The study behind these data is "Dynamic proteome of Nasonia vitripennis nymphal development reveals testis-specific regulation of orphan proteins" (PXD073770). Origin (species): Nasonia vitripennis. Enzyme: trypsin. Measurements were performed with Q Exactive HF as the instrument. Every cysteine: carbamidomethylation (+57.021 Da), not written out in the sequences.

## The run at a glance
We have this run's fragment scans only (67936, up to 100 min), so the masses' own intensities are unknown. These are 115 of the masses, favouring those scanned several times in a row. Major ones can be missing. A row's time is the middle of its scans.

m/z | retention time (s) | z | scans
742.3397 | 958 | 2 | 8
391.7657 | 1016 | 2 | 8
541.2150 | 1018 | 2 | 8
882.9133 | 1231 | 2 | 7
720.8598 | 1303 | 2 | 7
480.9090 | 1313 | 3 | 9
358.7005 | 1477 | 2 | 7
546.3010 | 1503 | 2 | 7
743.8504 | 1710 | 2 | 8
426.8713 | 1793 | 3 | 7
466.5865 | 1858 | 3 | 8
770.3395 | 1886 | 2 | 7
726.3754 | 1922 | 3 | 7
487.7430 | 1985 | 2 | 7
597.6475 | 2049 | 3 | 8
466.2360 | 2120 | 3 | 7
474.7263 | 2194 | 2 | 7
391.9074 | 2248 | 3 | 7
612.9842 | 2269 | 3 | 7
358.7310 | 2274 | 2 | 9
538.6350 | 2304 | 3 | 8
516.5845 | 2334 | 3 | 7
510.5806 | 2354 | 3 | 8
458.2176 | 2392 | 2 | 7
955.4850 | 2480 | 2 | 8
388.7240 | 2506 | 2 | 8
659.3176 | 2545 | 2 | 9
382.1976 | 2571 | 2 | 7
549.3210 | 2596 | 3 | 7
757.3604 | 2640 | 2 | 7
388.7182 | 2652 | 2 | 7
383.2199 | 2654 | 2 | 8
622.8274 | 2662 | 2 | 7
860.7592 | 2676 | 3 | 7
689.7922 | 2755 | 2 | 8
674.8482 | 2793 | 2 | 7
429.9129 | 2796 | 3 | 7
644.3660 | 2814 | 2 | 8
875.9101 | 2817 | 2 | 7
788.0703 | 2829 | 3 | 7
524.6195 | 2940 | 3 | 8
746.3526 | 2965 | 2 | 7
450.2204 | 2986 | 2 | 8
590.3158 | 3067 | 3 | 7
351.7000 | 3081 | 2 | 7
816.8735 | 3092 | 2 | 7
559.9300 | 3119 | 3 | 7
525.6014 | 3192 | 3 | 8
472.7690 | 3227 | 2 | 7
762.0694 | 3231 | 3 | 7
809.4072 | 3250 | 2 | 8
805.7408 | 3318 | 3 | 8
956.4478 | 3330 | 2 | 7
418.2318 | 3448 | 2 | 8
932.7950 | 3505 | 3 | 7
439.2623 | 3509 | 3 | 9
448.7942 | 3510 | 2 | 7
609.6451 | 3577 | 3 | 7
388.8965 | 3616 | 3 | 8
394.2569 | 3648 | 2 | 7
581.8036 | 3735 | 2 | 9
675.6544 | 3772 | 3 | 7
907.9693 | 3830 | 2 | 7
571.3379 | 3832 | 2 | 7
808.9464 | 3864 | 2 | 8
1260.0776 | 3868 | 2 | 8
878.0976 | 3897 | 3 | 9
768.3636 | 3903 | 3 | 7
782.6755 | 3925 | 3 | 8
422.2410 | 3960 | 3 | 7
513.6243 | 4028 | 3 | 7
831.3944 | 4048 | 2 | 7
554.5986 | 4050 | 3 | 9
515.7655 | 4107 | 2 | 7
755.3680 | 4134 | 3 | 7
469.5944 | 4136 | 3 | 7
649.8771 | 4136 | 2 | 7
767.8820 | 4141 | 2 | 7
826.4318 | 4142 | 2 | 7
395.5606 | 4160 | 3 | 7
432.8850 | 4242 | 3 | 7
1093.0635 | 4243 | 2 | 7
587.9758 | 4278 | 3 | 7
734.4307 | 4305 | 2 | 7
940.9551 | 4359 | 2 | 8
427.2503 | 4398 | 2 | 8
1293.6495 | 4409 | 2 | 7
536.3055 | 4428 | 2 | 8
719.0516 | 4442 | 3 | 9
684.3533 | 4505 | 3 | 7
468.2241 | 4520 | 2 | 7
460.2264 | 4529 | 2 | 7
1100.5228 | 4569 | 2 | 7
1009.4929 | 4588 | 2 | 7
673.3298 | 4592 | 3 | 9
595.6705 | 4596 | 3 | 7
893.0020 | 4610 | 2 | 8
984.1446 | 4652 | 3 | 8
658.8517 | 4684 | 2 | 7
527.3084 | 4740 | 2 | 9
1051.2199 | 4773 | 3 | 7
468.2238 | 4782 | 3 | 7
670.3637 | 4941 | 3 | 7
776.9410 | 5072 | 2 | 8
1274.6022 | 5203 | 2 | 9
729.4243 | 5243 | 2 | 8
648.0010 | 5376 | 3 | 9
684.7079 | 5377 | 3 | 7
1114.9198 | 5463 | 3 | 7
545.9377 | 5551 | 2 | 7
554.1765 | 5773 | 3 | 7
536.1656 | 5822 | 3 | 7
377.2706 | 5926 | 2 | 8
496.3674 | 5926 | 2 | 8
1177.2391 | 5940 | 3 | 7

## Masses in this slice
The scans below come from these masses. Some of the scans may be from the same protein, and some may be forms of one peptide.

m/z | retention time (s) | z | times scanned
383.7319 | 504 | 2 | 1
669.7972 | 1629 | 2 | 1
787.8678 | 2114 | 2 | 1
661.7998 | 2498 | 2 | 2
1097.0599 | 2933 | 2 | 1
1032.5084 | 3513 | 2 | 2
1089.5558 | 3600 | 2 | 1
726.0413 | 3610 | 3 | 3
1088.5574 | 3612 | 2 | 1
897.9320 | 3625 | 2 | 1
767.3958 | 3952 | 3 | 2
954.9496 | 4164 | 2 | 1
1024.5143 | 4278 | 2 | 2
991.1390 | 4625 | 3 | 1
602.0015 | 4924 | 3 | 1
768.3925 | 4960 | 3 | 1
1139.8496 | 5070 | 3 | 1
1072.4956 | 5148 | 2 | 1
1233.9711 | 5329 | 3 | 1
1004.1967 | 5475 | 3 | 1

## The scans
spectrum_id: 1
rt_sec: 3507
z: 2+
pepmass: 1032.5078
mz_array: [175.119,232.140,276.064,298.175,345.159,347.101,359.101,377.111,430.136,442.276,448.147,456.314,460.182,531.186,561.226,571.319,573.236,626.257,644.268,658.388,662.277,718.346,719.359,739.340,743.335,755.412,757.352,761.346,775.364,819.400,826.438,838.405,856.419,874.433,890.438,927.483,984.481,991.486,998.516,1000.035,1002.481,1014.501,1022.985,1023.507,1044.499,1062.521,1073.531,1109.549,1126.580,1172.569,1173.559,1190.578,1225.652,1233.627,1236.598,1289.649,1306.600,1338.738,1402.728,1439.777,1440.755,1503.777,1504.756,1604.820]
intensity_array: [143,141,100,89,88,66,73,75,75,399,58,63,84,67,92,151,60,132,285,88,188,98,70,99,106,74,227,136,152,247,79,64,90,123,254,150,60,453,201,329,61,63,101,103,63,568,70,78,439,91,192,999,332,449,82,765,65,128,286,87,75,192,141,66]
Ions assigned:
- 175.12: y1
- 232.14: y2
- 276.06: internal-CD
- 345.16: b3
- 347.10: internal-ACD
- 359.10: internal-CDT-H2O
- 377.11: internal-CDT
- 442.28: y4
- 448.15: internal-ACDT
- 460.18: b4
- 561.23: b5
- 571.32: y5
- 644.27: b6-H2O
- 662.28: b6
- 718.35: y6
- 757.35: b7-H2O
- 775.36: b7
- 819.40: y7
- 826.44: y8-CH4SO
- 856.42: b8-H2O
- 874.43: b8
- 890.44: y8
- 927.48: y9-CH4SO
- 984.48: b9-H2O
- 991.49: y9
- 1002.48: b9
- 1023.51: precursor-H2O^2
- 1062.52: y10
- 1073.53: b10
- 1126.58: y11-CH4SO
- 1172.57: y11-H2O
- 1173.56: y11-NH3
- 1190.58: y11
- 1225.65: y12-CH4SO
- 1289.65: y12
- 1338.74: y13-CH4SO
- 1402.73: y13
- 1439.78: y14-CH4SO
- 1503.78: y14
- 1604.82: y15
Best match: IACDTTLVQATATM(+15.99)EPIGR
Confidence: near certain, 99%
Source protein: Guanine nucleotide-binding protein G(I)/G(S)/G(T) subunit beta-1 (A0A7M7QLJ8)

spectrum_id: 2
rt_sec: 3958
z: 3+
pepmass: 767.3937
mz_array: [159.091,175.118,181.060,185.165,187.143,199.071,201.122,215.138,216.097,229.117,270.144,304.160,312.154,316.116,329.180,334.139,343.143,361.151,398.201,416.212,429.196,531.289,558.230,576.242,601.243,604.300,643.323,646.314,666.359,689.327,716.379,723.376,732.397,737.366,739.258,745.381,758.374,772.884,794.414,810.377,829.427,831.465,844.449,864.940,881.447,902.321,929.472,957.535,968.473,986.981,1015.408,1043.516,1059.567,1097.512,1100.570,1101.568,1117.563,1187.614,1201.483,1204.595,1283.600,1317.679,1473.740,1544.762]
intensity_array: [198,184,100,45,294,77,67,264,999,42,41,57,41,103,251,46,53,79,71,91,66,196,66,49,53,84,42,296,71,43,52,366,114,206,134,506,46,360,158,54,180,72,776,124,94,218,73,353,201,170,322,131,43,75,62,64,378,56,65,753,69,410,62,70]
Ions assigned:
- 175.12: y1
- 187.14: a2
- 215.14: b2
- 429.20: internal-IDEA
- 604.30: y5
- 643.32: b6
- 732.40: y6
- 737.37: y13^2
- 772.88: y14^2
- 829.43: y15^2
- 831.47: y7
- 864.94: y16^2
- 929.47: y17^2
- 986.98: y18^2
- 1043.52: y19^2
- 1059.57: y9
- 1544.76: y14
Best match: TLIDEAIAGNDQDLVKTEAQR
Confidence: near certain, 99%
Source protein: serine--tRNA ligase (100114394, A0A7M7G4X7)
Likely co-fragmented peptide: SQLSCIVVDNIER, charge 2, m/z 766.89; its peaks: b2 216.10, y2 304.16, b3 329.18, b4 416.21, y4 531.29, b5 576.24, y5 646.31, b6 689.33, y6 745.38, y7 844.45, y8 957.54, y9 1117.56, y10 1204.60, y11 1317.68

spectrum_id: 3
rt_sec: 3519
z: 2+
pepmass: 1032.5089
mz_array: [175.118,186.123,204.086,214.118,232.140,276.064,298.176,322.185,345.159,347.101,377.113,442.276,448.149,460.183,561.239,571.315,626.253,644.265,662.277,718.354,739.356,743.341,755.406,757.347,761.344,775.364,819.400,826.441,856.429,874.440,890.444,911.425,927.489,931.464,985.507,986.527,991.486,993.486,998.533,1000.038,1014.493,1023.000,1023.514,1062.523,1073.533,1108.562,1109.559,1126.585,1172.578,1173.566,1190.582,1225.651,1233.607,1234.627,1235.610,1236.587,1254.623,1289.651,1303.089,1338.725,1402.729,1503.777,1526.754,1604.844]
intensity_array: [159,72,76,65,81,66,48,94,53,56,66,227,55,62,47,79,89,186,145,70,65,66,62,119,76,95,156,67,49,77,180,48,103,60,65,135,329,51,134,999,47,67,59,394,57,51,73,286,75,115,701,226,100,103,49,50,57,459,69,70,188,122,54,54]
Same precursor as scan 1 and at about the same time. Shared peaks include that scan's y8, y9, y10, y11, y12, y13, y14 and y15.
Ions assigned:
- 175.12: y1
- 232.14: y2
- 276.06: internal-CD
- 345.16: b3
- 347.10: internal-ACD
- 377.11: internal-CDT
- 442.28: y4
- 448.15: internal-ACDT
- 460.18: b4
- 561.24: b5
- 571.32: y5
- 644.27: b6-H2O
- 662.28: b6
- 718.35: y6
- 755.41: y7-CH4SO
- 757.35: b7-H2O
- 775.36: b7
- 819.40: y7
- 826.44: y8-CH4SO
- 856.43: b8-H2O
- 874.44: b8
- 890.44: y8
- 927.49: y9-CH4SO
- 991.49: y9
- 1023.51: precursor-H2O^2
- 1062.52: y10
- 1073.53: b10
- 1126.59: y11-CH4SO
- 1172.58: y11-H2O
- 1173.57: y11-NH3
- 1190.58: y11
- 1225.65: y12-CH4SO
- 1289.65: y12
- 1402.73: y13
- 1503.78: y14
- 1604.84: y15
Best match: IACDTTLVQATATM(+15.99)EPIGR
Confidence: near certain, 99%
Source protein: Guanine nucleotide-binding protein G(I)/G(S)/G(T) subunit beta-1 (A0A7M7QLJ8)

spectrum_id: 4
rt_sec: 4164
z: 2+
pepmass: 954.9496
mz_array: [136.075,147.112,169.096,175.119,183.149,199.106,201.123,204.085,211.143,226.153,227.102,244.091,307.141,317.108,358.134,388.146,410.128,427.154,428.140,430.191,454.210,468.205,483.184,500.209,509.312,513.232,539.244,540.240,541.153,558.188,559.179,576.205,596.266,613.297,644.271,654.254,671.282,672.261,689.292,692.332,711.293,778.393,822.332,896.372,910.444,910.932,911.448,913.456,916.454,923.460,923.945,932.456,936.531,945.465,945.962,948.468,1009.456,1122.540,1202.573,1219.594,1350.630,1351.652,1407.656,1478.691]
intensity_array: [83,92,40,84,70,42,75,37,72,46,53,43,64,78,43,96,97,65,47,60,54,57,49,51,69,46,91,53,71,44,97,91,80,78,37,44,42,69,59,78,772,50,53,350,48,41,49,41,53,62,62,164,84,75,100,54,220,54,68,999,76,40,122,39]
Ions assigned: -
Best match: unidentified

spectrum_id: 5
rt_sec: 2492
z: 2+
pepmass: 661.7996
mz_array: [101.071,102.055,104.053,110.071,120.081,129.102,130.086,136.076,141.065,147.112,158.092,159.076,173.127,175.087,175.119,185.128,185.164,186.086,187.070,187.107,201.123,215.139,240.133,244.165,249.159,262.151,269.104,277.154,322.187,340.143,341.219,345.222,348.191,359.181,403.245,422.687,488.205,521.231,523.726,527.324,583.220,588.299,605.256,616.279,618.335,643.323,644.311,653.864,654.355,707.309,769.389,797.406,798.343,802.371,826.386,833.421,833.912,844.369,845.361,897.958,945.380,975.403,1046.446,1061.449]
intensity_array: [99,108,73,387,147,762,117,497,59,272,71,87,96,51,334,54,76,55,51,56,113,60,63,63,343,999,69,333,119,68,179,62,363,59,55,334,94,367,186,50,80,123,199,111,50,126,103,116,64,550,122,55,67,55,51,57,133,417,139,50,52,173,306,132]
Ions assigned:
- 104.05: immonium M
- 110.07: immonium H
- 136.08: immonium Y
- 158.09: y1-NH3
- 175.12: y1
- 249.16: a2
- 262.15: y2
- 269.10: internal-MH
- 277.15: b2
- 340.14: internal-AMH
- 348.19: b3
- 422.69: y7^2
- 488.21: y8^2
- 521.23: y5
- 523.73: y9^2
- 605.26: y10^2
- 707.31: y6
- 802.37: b6
- 844.37: y7
- 975.40: y8
- 1046.45: y9
- 1061.45: b9
Best match: IYAMHWGSDSR
Confidence: near certain, 99%
Source protein: Guanine nucleotide-binding protein G(I)/G(S)/G(T) subunit beta-1 (A0A7M7QLJ8)

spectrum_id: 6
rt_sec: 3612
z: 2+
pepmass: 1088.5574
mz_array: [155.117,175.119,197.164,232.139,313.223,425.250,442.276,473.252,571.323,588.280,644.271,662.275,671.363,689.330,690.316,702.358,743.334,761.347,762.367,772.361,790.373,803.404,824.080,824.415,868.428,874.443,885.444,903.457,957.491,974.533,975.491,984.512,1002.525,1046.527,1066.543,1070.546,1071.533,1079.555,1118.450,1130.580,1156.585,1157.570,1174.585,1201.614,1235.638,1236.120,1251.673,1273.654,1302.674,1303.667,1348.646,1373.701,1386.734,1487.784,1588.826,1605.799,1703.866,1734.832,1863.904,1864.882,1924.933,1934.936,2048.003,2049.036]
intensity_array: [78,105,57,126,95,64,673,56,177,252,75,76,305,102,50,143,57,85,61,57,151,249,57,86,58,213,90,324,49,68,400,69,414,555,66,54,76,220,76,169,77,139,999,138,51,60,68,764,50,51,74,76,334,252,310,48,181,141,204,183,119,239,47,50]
Relative to scan 3, the neutral mass is about 112.10 Da heavier. Shared peaks include scan 3's y1, y2, y4 and y5.
Ions assigned:
- 175.12: y1
- 232.14: y2
- 313.22: b3
- 425.25: y4-NH3
- 442.28: y4
- 473.25: b4
- 571.32: y5
- 588.28: b5
- 689.33: b6
- 702.36: y6
- 772.36: b7-H2O
- 790.37: b7
- 803.40: y7
- 874.44: y8
- 885.44: b8-H2O
- 903.46: b8
- 974.53: a9
- 975.49: y9
- 984.51: b9-H2O
- 1002.53: b9
- 1046.53: y10
- 1079.56: precursor-H2O^2
- 1130.58: b10
- 1156.59: y11-H2O
- 1157.57: y11-NH3
- 1174.59: y11
- 1201.61: b11
- 1273.65: y12
- 1302.67: b12
- 1303.67: b12 M+1
- 1373.70: b13
- 1386.73: y13
- 1487.78: y14
- 1588.83: y15
- 1605.80: b15
- 1703.87: y16
- 1734.83: b16
- 1863.90: y17
- 1934.94: y18
- 2048.00: y19
Best match: KIACDTTLVQATATMEPIGR
Confidence: near certain, 99%
Source protein: Guanine nucleotide-binding protein G(I)/G(S)/G(T) subunit beta-1 (A0A7M7QLJ8)

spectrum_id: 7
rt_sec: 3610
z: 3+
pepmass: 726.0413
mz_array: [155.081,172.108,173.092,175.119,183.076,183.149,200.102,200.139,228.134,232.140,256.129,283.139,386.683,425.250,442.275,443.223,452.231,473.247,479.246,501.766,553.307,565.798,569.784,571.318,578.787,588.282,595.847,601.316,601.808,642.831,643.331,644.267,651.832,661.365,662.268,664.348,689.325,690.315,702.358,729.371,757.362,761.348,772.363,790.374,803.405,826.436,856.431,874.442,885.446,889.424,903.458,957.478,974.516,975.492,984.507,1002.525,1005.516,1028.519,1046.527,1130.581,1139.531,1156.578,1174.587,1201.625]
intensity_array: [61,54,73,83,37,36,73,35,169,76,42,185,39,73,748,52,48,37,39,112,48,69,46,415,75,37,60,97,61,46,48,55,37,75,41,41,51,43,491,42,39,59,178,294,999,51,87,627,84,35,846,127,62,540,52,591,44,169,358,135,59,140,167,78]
The same neutral mass as scan 6, at another charge and at about the same time. Shared peaks include scan 6's y4, y5, y6, y7, y8, y9, y10 and y11.
Ions assigned:
- 155.08: internal-AT-H2O
- 172.11: internal-QA-CO
- 173.09: internal-AT
- 175.12: y1
- 200.10: internal-QA
- 200.14: internal-VQ-CO
- 228.13: internal-VQ
- 232.14: y2
- 386.68: b7-H2O^2
- 425.25: y4-NH3
- 442.28: y4
- 443.22: b8-H2O^2
- 452.23: b8^2
- 473.25: b4
- 479.25: y9-H2O^2
- 501.77: b9^2
- 553.31: y5-H2O
- 565.80: b10^2
- 571.32: y5
- 578.79: y11-H2O^2
- 588.28: b5
- 601.32: b11^2
- 642.83: b12-H2O^2
- 643.33: b12-NH3^2
- 651.83: b12^2
- 689.33: b6
- 702.36: y6
- 729.37: b14-NH3^2
- 772.36: b7-H2O
- 790.37: b7
- 803.41: y7
- 856.43: y8-H2O
- 874.44: y8
- 885.45: b8-H2O
- 903.46: b8
- 957.48: y9-H2O
- 975.49: y9
- 984.51: b9-H2O
- 1002.53: b9
- 1028.52: y10-H2O
- 1046.53: y10
- 1130.58: b10
- 1156.58: y11-H2O
- 1174.59: y11
- 1201.63: b11
Best match: KIACDTTLVQATATMEPIGR
Confidence: near certain, 99%
Source protein: Guanine nucleotide-binding protein G(I)/G(S)/G(T) subunit beta-1 (A0A7M7QLJ8)

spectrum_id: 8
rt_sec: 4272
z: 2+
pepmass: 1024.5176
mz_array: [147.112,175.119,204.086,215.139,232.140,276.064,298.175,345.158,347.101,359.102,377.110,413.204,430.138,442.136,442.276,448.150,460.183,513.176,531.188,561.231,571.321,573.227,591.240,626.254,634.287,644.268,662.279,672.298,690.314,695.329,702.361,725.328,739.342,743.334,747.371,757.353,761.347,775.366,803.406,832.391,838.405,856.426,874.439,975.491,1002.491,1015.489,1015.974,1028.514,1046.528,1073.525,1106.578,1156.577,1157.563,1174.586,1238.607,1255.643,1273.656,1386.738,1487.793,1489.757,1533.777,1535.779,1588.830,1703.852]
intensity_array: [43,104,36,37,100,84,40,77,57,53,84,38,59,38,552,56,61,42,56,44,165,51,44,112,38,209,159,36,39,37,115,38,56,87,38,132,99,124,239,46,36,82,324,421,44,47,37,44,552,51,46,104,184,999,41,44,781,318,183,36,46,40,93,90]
Compared with scan 1, this peptide measures about 15.98 Da lighter. Shared peaks include scan 1's b7, b8, b9, b10, y1, y2, y4 and y5. Moved by the same mass: scan 1's y6 to 702.36, y7 to 803.41, y9 to 975.49, y10 to 1046.53, y12 to 1273.66.
Ions assigned:
- 175.12: y1
- 215.14: internal-TL
- 232.14: y2
- 276.06: internal-CD
- 345.16: b3
- 347.10: internal-ACD
- 359.10: internal-CDT-H2O
- 377.11: internal-CDT
- 442.28: y4
- 448.15: internal-ACDT
- 460.18: b4
- 561.23: b5
- 571.32: y5
- 634.29: a6
- 644.27: b6-H2O
- 662.28: b6
- 702.36: y6
- 747.37: a7
- 757.35: b7-H2O
- 775.37: b7
- 803.41: y7
- 856.43: b8-H2O
- 874.44: b8
- 975.49: y9
- 1002.49: b9
- 1028.51: y10-H2O
- 1046.53: y10
- 1073.53: b10
- 1156.58: b11-H2O
- 1157.56: b11-NH3
- 1174.59: b11
- 1255.64: y12-H2O
- 1273.66: y12
- 1386.74: y13
- 1487.79: y14
- 1588.83: y15
- 1703.85: y16
Best match: IACDTTLVQATATMEPIGR
Confidence: very likely, 90%
Source protein: Guanine nucleotide-binding protein G(I)/G(S)/G(T) subunit beta-1 (A0A7M7QLJ8)

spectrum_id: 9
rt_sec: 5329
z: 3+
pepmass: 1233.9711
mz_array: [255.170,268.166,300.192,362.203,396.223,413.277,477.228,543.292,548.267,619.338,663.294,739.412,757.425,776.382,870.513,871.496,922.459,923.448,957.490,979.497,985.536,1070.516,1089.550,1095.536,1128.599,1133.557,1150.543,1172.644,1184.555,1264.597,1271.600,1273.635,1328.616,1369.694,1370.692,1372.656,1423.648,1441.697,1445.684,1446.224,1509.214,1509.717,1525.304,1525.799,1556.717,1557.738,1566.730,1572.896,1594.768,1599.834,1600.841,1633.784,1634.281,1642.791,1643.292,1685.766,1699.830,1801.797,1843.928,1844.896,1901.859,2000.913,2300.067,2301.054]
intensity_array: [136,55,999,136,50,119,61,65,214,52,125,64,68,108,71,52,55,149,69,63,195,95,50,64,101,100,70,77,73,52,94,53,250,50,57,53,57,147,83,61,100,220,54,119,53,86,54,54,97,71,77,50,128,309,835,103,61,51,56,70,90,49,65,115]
Ions assigned: -
Best match: not identified

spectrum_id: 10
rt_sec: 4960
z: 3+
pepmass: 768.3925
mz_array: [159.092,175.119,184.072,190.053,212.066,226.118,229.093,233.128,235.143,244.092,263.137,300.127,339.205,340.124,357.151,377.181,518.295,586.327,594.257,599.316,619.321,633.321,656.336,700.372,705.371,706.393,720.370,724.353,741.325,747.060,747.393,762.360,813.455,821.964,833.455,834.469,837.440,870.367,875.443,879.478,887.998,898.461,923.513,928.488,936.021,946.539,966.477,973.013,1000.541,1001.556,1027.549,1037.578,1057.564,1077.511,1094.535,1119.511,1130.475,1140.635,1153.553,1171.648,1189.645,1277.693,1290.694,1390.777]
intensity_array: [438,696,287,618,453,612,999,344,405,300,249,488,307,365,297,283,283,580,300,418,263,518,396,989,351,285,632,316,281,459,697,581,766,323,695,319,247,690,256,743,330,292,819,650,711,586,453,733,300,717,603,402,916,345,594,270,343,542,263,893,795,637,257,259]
Ions assigned:
- 175.12: y1
- 190.05: b1
- 747.06: precursor-CH4SO^3
- 747.39: precursor-CH4SO^3 M+1
- 813.46: y14-NH3^2
- 821.96: y14^2
- 879.48: y15^2
- 936.02: y16^2
- 1000.54: y17^2
- 1057.56: y18^2
Best match: (+42.01)-M(+15.99)NELDTLRQEAETLKNAIR
Confidence: very likely, 90%
Source protein: Guanine nucleotide-binding protein G(I)/G(S)/G(T) subunit beta-1 (A0A7M7QLJ8)

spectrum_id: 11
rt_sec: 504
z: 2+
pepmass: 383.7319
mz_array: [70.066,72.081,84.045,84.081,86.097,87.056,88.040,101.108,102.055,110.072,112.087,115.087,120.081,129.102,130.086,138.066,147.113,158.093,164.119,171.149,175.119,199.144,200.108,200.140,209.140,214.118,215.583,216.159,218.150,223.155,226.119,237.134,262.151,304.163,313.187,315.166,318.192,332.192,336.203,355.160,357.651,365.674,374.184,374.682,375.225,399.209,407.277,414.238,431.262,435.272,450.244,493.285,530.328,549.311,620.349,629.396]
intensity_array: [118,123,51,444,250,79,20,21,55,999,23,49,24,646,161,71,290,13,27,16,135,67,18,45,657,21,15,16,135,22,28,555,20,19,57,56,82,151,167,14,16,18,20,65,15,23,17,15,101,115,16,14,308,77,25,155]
Ions assigned:
- 72.08: immonium V
- 84.08: immonium K-NH3
- 87.06: immonium N
- 101.11: immonium K
- 110.07: immonium H
- 129.10: y1-H2O
- 130.09: y1-NH3
- 147.11: y1
- 171.15: internal-VV-CO
- 199.14: internal-VV
- 200.14: y2-H2O
- 209.14: a2
- 214.12: internal-VN
- 218.15: y2
- 237.13: b2
- 313.19: internal-VVN
- 315.17: y3-NH3
- 318.19: b3-H2O
- 332.19: y3
- 336.20: b3
- 407.28: a4
- 414.24: y4-NH3
- 431.26: y4
- 435.27: b4
- 530.33: y5
- 549.31: b5
- 620.35: b6
- 629.40: y6
Best match: HVVVNAK
Confidence: near certain, 99%
Source protein: SHSP domain-containing protein (100120971, A0A7M7GD14)

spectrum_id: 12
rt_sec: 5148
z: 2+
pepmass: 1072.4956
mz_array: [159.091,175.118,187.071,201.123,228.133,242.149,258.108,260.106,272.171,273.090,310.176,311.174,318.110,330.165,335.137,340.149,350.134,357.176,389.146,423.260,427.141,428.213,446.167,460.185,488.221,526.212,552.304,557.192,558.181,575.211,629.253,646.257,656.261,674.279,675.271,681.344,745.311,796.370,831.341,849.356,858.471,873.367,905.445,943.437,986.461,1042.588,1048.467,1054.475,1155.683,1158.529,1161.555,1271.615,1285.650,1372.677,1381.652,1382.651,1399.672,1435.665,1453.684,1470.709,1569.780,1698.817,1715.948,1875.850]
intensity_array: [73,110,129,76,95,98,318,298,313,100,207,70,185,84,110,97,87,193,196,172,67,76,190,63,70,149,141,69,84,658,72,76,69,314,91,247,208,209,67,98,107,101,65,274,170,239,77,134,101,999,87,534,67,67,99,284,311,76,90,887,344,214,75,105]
Ions assigned:
- 187.07: b2
- 201.12: internal-LS
- 242.15: internal-QL
- 258.11: internal-QE
- 260.11: internal-MQ
- 310.18: y2
- 318.11: b3
- 357.18: internal-QEV
- 389.15: internal-MQE
- 423.26: y3
- 428.21: internal-QEVA
- 446.17: b4
- 460.19: internal-AMQE
- 552.30: y4
- 558.18: b5-NH3
- 575.21: b5
- 674.28: b6
- 681.34: y5
- 745.31: b7
- 796.37: y6
- 873.37: b8
- 943.44: y7
- 986.46: b9
- 1054.48: y8-NH3
- 1158.53: y9
- 1271.62: y10
- 1381.65: y11-H2O
- 1382.65: y11-NH3
- 1399.67: y11
- 1453.68: y12-NH3
- 1470.71: y12
- 1569.78: y13
- 1698.82: y14
Best match: DAMQEVAQLSQFDEELYK
Confidence: near certain, 99%
Source protein: serine--tRNA ligase (100114394, A0A7M7G4X7)

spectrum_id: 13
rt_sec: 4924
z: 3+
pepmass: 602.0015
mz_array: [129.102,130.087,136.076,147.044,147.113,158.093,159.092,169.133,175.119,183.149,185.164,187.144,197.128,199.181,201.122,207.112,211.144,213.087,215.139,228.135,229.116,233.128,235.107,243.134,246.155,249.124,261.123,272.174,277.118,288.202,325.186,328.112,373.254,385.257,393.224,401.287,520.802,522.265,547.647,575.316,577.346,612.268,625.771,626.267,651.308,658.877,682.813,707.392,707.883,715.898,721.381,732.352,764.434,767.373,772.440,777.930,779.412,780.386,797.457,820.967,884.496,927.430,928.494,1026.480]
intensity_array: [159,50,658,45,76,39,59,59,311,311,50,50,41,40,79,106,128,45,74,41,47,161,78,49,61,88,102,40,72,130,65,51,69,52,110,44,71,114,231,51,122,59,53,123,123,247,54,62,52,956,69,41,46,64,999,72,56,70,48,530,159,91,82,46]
Ions assigned:
- 136.08: immonium Y
- 158.09: y1-NH3
- 159.09: immonium W
- 175.12: y1
- 183.15: internal-PL-CO
- 211.14: internal-PL
- 215.14: internal-EL-CO
- 228.14: internal-LN
- 233.13: a2
- 243.13: internal-EL
- 261.12: b2
- 288.20: y2
- 325.19: internal-PLN
- 401.29: y3
- 520.80: y8^2
- 547.65: y13^3
- 577.35: y9^2
- 651.31: b5
- 658.88: y10^2
- 707.39: y11-NH3^2
- 715.90: y11^2
- 772.44: y12^2
- 820.97: y13^2
- 884.50: y7
Best match: YPLNYIRPWAELLR
Confidence: near certain, 99%
Source protein: SHSP domain-containing protein (100120971, A0A7M7GD14)

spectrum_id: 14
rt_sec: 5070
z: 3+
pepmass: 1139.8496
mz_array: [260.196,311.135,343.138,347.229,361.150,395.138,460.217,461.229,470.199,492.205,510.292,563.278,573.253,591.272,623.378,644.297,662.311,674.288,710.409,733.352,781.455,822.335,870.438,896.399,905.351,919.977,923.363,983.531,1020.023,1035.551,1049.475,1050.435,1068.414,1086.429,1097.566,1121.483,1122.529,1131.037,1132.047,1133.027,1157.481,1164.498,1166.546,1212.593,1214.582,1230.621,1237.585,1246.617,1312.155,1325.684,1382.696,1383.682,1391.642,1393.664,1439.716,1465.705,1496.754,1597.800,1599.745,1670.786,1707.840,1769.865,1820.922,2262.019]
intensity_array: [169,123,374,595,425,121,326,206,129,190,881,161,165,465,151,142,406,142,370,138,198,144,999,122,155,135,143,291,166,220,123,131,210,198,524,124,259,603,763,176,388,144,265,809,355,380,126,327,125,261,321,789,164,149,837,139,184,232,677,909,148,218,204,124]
Ions assigned:
- 260.20: y2
- 343.14: b3-H2O
- 347.23: y3
- 361.15: b3
- 395.14: internal-CAY
- 460.22: b4
- 492.21: internal-PSGSY
- 510.29: y4
- 573.25: b5-H2O
- 623.38: y5
- 674.29: b6-H2O
- 710.41: y6
- 870.44: y7
- 905.35: b8-H2O
- 923.36: b8
- 983.53: y8
- 1068.41: b9-H2O
- 1086.43: b9
- 1097.57: y9
- 1122.53: y21-NH3^2
- 1131.04: y21^2
- 1157.48: b10
- 1166.55: y22^2
- 1212.59: y10
- 1325.68: y11
- 1382.70: y12
- 1439.72: y13
- 1599.75: y14
- 1670.79: y15
- 1769.87: y16
Best match: SSWVMTCAYAPSGSYVACGGLDNICSIYSLK
Confidence: near certain, 99%
Source protein: Guanine nucleotide-binding protein G(I)/G(S)/G(T) subunit beta-1 (A0A7M7QLJ8)

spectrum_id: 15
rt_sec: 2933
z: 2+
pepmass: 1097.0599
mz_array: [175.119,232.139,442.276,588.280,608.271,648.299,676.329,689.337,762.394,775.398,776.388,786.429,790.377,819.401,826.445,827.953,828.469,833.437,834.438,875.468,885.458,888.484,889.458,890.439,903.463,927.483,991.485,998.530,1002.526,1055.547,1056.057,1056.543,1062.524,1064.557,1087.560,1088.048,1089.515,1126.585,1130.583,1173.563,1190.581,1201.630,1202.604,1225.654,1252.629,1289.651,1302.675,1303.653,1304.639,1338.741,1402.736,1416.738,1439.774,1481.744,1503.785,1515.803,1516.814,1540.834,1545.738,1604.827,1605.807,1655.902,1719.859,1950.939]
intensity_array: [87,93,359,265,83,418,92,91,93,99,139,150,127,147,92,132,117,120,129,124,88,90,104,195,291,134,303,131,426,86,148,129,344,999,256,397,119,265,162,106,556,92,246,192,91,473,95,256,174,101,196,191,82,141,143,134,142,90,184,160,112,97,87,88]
Ions assigned:
- 175.12: y1
- 232.14: y2
- 442.28: y4
- 588.28: b5
- 689.34: b6
- 790.38: b7
- 819.40: y7
- 826.45: y8-CH4SO
- 875.47: a8
- 885.46: b8-H2O
- 890.44: y8
- 903.46: b8
- 927.48: y9-CH4SO
- 991.49: y9
- 998.53: y10-CH4SO
- 1002.53: b9
- 1062.52: y10
- 1064.56: precursor-CH4SO^2
- 1087.56: precursor-H2O^2
- 1088.05: precursor-NH3^2
- 1126.59: y11-CH4SO
- 1130.58: b10
- 1173.56: y11-NH3
- 1190.58: y11
- 1201.63: b11
- 1225.65: y12-CH4SO
- 1289.65: y12
- 1302.68: b12
- 1338.74: y13-CH4SO
- 1402.74: y13
- 1503.79: y14
- 1540.83: y15-CH4SO
- 1604.83: y15
- 1719.86: y16
- 1950.94: y18
Best match: KIACDTTLVQATATM(+15.99)EPIGR selected as M+1
Confidence: near certain, 99%
Source protein: Guanine nucleotide-binding protein G(I)/G(S)/G(T) subunit beta-1 (A0A7M7QLJ8)

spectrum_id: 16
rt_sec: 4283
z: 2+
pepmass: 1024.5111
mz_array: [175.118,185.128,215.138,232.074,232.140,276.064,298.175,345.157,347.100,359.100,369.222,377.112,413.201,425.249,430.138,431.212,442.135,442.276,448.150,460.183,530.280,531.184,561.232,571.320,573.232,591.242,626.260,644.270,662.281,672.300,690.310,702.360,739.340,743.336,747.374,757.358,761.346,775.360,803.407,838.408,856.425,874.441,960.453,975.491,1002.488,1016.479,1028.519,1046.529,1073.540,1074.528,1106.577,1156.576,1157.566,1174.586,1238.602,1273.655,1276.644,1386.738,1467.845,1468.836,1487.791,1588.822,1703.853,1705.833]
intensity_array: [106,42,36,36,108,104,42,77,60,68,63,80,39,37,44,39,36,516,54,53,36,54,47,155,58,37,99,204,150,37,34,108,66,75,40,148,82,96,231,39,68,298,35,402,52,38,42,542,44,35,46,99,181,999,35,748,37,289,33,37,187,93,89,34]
The same precursor as scan 8 and at about the same time. Shared peaks include that scan's y7, y9, y10, y12, y13, y14, y15 and y16.
Ions assigned:
- 175.12: y1
- 185.13: b2
- 215.14: internal-TL
- 232.07: internal-AC
- 232.14: y2
- 276.06: internal-CD
- 345.16: b3
- 347.10: internal-ACD
- 359.10: internal-CDT-H2O
- 377.11: internal-CDT
- 425.25: y4-NH3
- 431.21: internal-DTTL
- 442.28: y4
- 448.15: internal-ACDT
- 460.18: b4
- 561.23: b5
- 571.32: y5
- 644.27: b6-H2O
- 662.28: b6
- 702.36: y6
- 747.37: a7
- 757.36: b7-H2O
- 775.36: b7
- 803.41: y7
- 856.43: b8-H2O
- 874.44: b8
- 975.49: y9
- 1002.49: b9
- 1028.52: y10-H2O
- 1046.53: y10
- 1073.54: b10
- 1156.58: b11-H2O
- 1174.59: b11
- 1273.66: y12
- 1386.74: y13
- 1487.79: y14
- 1588.82: y15
- 1703.85: y16
Best match: IACDTTLVQATATMEPIGR
Confidence: near certain, 99%
Source protein: Guanine nucleotide-binding protein G(I)/G(S)/G(T) subunit beta-1 (A0A7M7QLJ8)

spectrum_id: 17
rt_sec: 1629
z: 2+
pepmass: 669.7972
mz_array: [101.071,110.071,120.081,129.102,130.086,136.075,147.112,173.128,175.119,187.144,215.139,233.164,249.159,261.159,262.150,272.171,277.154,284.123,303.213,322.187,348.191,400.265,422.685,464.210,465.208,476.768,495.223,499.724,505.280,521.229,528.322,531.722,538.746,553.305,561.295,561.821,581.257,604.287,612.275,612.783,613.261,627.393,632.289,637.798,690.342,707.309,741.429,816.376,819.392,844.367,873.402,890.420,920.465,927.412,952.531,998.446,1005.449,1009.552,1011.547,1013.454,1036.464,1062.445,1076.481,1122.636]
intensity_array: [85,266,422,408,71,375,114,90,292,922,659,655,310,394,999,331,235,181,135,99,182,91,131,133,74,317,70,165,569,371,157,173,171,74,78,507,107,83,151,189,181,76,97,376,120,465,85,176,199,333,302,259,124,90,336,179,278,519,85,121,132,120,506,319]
Against scan 5, this peptide measures about 16.00 Da heavier. The peaks in common include that scan's b2, b3, y1, y2, y5, y6, y7 and y7^2. Shifted by that mass, divided by the ion's charge: scan 5's y9 to 1062.45, y9^2 to 531.72, y10^2 to 613.26.
Ions assigned:
- 110.07: immonium H
- 136.08: immonium Y
- 175.12: y1
- 249.16: a2
- 262.15: y2
- 277.15: b2
- 348.19: b3
- 422.69: y7^2
- 464.21: y4
- 495.22: b4
- 499.72: y9-CH4SO^2
- 521.23: y5
- 531.72: y9^2
- 581.26: y10-CH4SO^2
- 604.29: a5
- 613.26: y10^2
- 632.29: b5
- 637.80: precursor-CH4SO^2
- 707.31: y6
- 844.37: y7
- 998.45: y9-CH4SO
- 1062.45: y9
Best match: IYAM(+15.99)HWGSDSR
Confidence: near certain, 99%
Source protein: Guanine nucleotide-binding protein G(I)/G(S)/G(T) subunit beta-1 (A0A7M7QLJ8)
Likely co-fragmented peptide: TILGPNNVQKPR, charge 2, m/z 668.89; its peaks: b2 215.14, y2 272.17, y3 400.27, y4 528.32, y5 627.39, y8 952.53, y9 1009.55, y10 1122.64

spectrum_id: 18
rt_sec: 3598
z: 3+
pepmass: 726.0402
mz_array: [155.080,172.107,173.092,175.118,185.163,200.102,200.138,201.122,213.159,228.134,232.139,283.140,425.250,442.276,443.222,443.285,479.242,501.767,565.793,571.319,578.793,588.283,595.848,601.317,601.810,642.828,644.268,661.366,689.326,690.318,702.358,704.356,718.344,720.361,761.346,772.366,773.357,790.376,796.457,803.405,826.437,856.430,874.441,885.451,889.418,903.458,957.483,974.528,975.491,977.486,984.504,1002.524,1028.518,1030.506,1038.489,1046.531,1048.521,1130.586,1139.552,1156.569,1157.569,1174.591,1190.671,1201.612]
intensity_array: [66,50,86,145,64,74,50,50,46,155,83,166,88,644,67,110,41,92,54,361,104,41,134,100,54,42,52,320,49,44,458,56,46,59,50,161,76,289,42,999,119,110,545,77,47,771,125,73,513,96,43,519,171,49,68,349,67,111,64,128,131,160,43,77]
The same neutral mass as scan 6, at another charge and at about the same time. Shared peaks include that scan's y4, y5, y6, y7, y8, y9, y10 and y11.
Ions assigned:
- 155.08: internal-AT-H2O
- 172.11: internal-QA-CO
- 173.09: internal-AT
- 175.12: y1
- 185.16: internal-LV-CO
- 200.10: internal-QA
- 200.14: internal-VQ-CO
- 213.16: internal-LV
- 228.13: internal-VQ
- 232.14: y2
- 425.25: y4-NH3
- 442.28: y4
- 479.24: y9-H2O^2
- 501.77: b9^2
- 565.79: b10^2
- 571.32: y5
- 578.79: y11-H2O^2
- 588.28: b5
- 601.32: b11^2
- 642.83: b12-H2O^2
- 689.33: b6
- 702.36: y6
- 720.36: precursor-NH3^3
- 772.37: b7-H2O
- 790.38: b7
- 803.41: y7
- 856.43: y8-H2O
- 874.44: y8
- 885.45: b8-H2O
- 903.46: b8
- 957.48: y9-H2O
- 974.53: a9
- 975.49: y9
- 1002.52: b9
- 1028.52: y10-H2O
- 1046.53: y10
- 1130.59: b10
- 1156.57: y11-H2O
- 1157.57: y11-NH3
- 1174.59: y11
- 1201.61: b11
Best match: KIACDTTLVQATATMEPIGR
Confidence: near certain, 99%
Source protein: Guanine nucleotide-binding protein G(I)/G(S)/G(T) subunit beta-1 (A0A7M7QLJ8)

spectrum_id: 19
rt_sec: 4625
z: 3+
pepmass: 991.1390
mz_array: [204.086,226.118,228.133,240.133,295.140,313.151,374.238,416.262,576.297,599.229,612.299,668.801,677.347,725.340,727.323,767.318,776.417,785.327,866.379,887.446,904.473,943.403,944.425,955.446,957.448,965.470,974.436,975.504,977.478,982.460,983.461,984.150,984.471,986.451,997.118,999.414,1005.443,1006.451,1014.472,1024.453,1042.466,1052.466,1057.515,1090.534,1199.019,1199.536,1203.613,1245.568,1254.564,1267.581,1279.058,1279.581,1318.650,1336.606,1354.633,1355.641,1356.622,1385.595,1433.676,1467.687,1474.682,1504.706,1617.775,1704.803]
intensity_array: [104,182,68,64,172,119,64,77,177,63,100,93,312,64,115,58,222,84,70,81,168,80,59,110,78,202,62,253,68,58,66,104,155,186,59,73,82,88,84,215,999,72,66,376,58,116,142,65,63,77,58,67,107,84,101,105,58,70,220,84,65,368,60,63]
Ions assigned:
- 226.12: internal-PQ
- 228.13: internal-QV
- 240.13: b2-H2O
- 295.14: internal-PQS-H2O
- 313.15: internal-PQS
- 374.24: y3
- 576.30: y5
- 599.23: internal-PVGDDD
- 612.30: internal-PQSIAD
- 668.80: b13-H2O^2
- 677.35: y6
- 725.34: b14-H2O^2
- 776.42: y7
- 887.45: y8-NH3
- 904.47: y8
- 943.40: b9
- 965.47: y18^2
- 975.50: y9
- 1014.47: a10
- 1024.45: b10-H2O
- 1042.47: b10
- 1090.53: y10
- 1203.61: y11
- 1267.58: b12
- 1318.65: y12
- 1336.61: b13-H2O
- 1354.63: b13
- 1355.64: b13 M+1
- 1356.62: b26^2
- 1433.68: y13
- 1467.69: b14
- 1504.71: y14
- 1617.78: y15
- 1704.80: y16
Best match: KEPVGDDDSVPQSIADDLDAQVTSDNLK
Confidence: near certain, 99%
Source protein: serine--tRNA ligase (100114394, A0A7M7G4X7)

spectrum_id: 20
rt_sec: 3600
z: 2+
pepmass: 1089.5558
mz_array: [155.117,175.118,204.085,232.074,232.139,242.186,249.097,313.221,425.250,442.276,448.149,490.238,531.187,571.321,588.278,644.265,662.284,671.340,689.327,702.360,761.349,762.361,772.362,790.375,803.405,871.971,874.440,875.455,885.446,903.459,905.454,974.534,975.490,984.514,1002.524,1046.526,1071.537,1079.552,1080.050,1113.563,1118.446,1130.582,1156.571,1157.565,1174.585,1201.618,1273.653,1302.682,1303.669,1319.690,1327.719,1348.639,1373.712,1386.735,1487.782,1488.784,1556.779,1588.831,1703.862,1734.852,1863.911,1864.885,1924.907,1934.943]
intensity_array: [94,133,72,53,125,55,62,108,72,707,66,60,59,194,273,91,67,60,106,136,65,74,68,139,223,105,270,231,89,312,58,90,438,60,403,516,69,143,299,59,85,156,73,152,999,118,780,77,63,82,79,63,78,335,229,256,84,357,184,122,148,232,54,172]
Ions assigned:
- 175.12: y1
- 232.07: internal-AC
- 232.14: y2
- 242.19: b2
- 313.22: b3
- 425.25: y4-NH3
- 442.28: y4
- 448.15: internal-ACDT
- 571.32: y5
- 588.28: b5
- 689.33: b6
- 702.36: y6
- 772.36: b7-H2O
- 790.38: b7
- 803.41: y7
- 874.44: y8
- 885.45: b8-H2O
- 903.46: b8
- 974.53: a9
- 975.49: y9
- 984.51: b9-H2O
- 1002.52: b9
- 1046.53: y10
- 1079.55: precursor-H2O^2
- 1080.05: precursor-NH3^2
- 1113.56: b10-NH3
- 1130.58: b10
- 1156.57: y11-H2O
- 1157.57: y11-NH3
- 1174.59: y11
- 1201.62: b11
- 1273.65: y12
- 1302.68: b12
- 1373.71: b13
- 1386.74: y13
- 1487.78: y14
- 1488.78: y14 M+1
- 1588.83: y15
- 1703.86: y16
- 1734.85: b16
- 1934.94: y18
Best match: KIACDTTLVQATATMEPIGR selected as M+2
Confidence: near certain, 99%
Source protein: Guanine nucleotide-binding protein G(I)/G(S)/G(T) subunit beta-1 (A0A7M7QLJ8)

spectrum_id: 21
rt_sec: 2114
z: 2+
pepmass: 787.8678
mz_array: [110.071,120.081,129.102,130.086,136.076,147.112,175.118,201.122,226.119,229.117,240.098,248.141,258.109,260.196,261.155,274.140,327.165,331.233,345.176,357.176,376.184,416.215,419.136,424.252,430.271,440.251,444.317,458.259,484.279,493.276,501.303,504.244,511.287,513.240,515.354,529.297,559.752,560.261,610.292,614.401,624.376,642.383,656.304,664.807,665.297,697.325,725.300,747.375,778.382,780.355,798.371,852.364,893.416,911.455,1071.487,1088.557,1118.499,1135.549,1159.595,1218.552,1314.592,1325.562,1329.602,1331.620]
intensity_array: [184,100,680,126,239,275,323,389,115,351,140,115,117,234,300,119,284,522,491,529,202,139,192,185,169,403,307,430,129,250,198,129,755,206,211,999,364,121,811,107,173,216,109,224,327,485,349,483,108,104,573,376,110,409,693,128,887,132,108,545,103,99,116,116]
Ions assigned:
- 110.07: immonium H
- 120.08: immonium F
- 129.10: y1-H2O
- 130.09: y1-NH3
- 147.11: y1
- 201.12: a2
- 229.12: b2
- 261.16: y2
- 357.18: b3
- 376.18: y3
- 504.24: b4
- 513.24: y4
- 610.29: y5
- 664.81: y11-H2O^2
- 665.30: y11-NH3^2
- 697.33: y6
- 780.36: y7-H2O
- 798.37: y7
- 911.46: y8
- 1071.49: y9
- 1218.55: y10
Best match: VEQFCLTSPHDNK
Confidence: near certain, 99%
Source protein: serine--tRNA ligase (100114394, A0A7M7G4X7)

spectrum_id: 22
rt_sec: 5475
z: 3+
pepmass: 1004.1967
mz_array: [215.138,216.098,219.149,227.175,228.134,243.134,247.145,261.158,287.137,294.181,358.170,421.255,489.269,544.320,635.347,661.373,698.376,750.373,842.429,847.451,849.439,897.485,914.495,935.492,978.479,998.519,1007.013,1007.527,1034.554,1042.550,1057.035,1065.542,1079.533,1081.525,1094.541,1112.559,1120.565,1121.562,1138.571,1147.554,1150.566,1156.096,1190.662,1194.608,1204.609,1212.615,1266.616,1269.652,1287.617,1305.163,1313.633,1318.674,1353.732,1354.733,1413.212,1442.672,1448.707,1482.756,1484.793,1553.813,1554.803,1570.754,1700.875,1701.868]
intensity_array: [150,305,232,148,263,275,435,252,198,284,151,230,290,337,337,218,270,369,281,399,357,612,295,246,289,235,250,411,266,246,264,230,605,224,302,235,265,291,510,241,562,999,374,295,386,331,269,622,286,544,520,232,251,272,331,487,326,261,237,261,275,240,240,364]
Ions assigned: -
Best match: unknown
Some peaks fit a peptide that may have been co-isolated: LASQANIAQVLSELKEYATEVDVDFVR, charge 3, m/z 1003.52; its peaks: y3 421.26, y5 635.35, y6 750.37, b9 897.49, y9 1079.53, y11 1313.63, y12 1442.67

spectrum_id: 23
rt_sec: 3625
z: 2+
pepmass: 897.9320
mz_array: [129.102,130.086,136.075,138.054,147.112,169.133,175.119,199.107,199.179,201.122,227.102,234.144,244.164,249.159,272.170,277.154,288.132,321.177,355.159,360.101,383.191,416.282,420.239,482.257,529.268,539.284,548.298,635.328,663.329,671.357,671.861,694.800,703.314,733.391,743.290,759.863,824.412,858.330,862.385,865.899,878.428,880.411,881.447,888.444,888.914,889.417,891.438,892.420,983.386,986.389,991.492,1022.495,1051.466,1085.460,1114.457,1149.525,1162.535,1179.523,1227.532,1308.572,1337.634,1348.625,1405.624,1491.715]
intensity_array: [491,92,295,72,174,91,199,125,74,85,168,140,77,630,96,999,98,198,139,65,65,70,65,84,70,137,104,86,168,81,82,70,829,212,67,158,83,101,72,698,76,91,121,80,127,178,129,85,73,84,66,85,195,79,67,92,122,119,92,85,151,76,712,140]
Ions assigned:
- 129.10: y1-H2O
- 130.09: y1-NH3
- 136.08: immonium Y
- 147.11: y1
- 199.11: internal-PE-CO
- 227.10: internal-PE
- 234.14: y2
- 249.16: a2
- 277.15: b2
- 321.18: y3
- 355.16: internal-PEQ
- 420.24: y4
- 548.30: y5
- 663.33: y6
- 694.80: y12-NH3^2
- 703.31: y12^2
- 759.86: y13^2
- 888.91: precursor-H2O^2
- 889.42: precursor-NH3^2
- 891.44: y8
- 1051.47: y9
- 1179.52: y10
- 1308.57: y11
- 1405.62: y12
Best match: YLIPEQCDIDQVSSK
Confidence: near certain, 99%
Source protein: SHSP domain-containing protein (100120971, A0A7M7GD14)

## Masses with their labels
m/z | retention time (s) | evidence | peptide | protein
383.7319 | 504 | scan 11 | HVVVNAK | SHSP domain-containing protein (A0A7M7GD14)
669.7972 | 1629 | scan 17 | IYAM(+15.99)HWGSDSR | Guanine nucleotide-binding protein G(I)/G(S)/G(T) subunit beta-1 (A0A7M7QLJ8)
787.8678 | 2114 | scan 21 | VEQFCLTSPHDNK | serine--tRNA ligase (A0A7M7G4X7)
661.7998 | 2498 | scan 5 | IYAMHWGSDSR | Guanine nucleotide-binding protein G(I)/G(S)/G(T) subunit beta-1 (A0A7M7QLJ8)
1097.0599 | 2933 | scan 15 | KIACDTTLVQATATM(+15.99)EPIGR selected as M+1 | Guanine nucleotide-binding protein G(I)/G(S)/G(T) subunit beta-1 (A0A7M7QLJ8)
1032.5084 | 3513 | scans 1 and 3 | IACDTTLVQATATM(+15.99)EPIGR | Guanine nucleotide-binding protein G(I)/G(S)/G(T) subunit beta-1 (A0A7M7QLJ8)
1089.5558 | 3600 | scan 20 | KIACDTTLVQATATMEPIGR selected as M+2 | Guanine nucleotide-binding protein G(I)/G(S)/G(T) subunit beta-1 (A0A7M7QLJ8)
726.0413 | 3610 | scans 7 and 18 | KIACDTTLVQATATMEPIGR | Guanine nucleotide-binding protein G(I)/G(S)/G(T) subunit beta-1 (A0A7M7QLJ8)
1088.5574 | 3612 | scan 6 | KIACDTTLVQATATMEPIGR | Guanine nucleotide-binding protein G(I)/G(S)/G(T) subunit beta-1 (A0A7M7QLJ8)
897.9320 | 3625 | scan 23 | YLIPEQCDIDQVSSK | SHSP domain-containing protein (A0A7M7GD14)
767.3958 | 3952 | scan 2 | TLIDEAIAGNDQDLVKTEAQR | serine--tRNA ligase (A0A7M7G4X7)
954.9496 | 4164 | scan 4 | unknown | -
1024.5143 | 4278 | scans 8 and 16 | IACDTTLVQATATMEPIGR | Guanine nucleotide-binding protein G(I)/G(S)/G(T) subunit beta-1 (A0A7M7QLJ8)
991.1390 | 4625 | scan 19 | KEPVGDDDSVPQSIADDLDAQVTSDNLK | serine--tRNA ligase (A0A7M7G4X7)
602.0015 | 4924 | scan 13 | YPLNYIRPWAELLR | SHSP domain-containing protein (A0A7M7GD14)
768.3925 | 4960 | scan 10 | (+42.01)-M(+15.99)NELDTLRQEAETLKNAIR | Guanine nucleotide-binding protein G(I)/G(S)/G(T) subunit beta-1 (A0A7M7QLJ8)
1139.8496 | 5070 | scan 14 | SSWVMTCAYAPSGSYVACGGLDNICSIYSLK | Guanine nucleotide-binding protein G(I)/G(S)/G(T) subunit beta-1 (A0A7M7QLJ8)
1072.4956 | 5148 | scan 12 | DAMQEVAQLSQFDEELYK | serine--tRNA ligase (A0A7M7G4X7)
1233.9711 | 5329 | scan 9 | unknown | -
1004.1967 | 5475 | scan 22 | unknown | -

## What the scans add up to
- Scans 1, 3, 5, 6, 7, 8, 10, 14, 15, 16, 17, 18 and 20: 5 peptides of Guanine nucleotide-binding protein G(I)/G(S)/G(T) subunit beta-1 (A0A7M7QLJ8). These scans cover residues 1-19, 23-42, 58-68 and 97-127 of its 340 residues.
- Scans 2, 12, 19 and 21: 4 peptides of serine--tRNA ligase (100114394, A0A7M7G4X7). These scans cover residues 71-98, 110-130, 233-250 and 325-337 of its 494 residues.
- Scans 11, 13 and 23: 3 peptides of SHSP domain-containing protein (100120971, A0A7M7GD14). These scans cover residues 53-66, 105-111 and 130-144 of its 191 residues.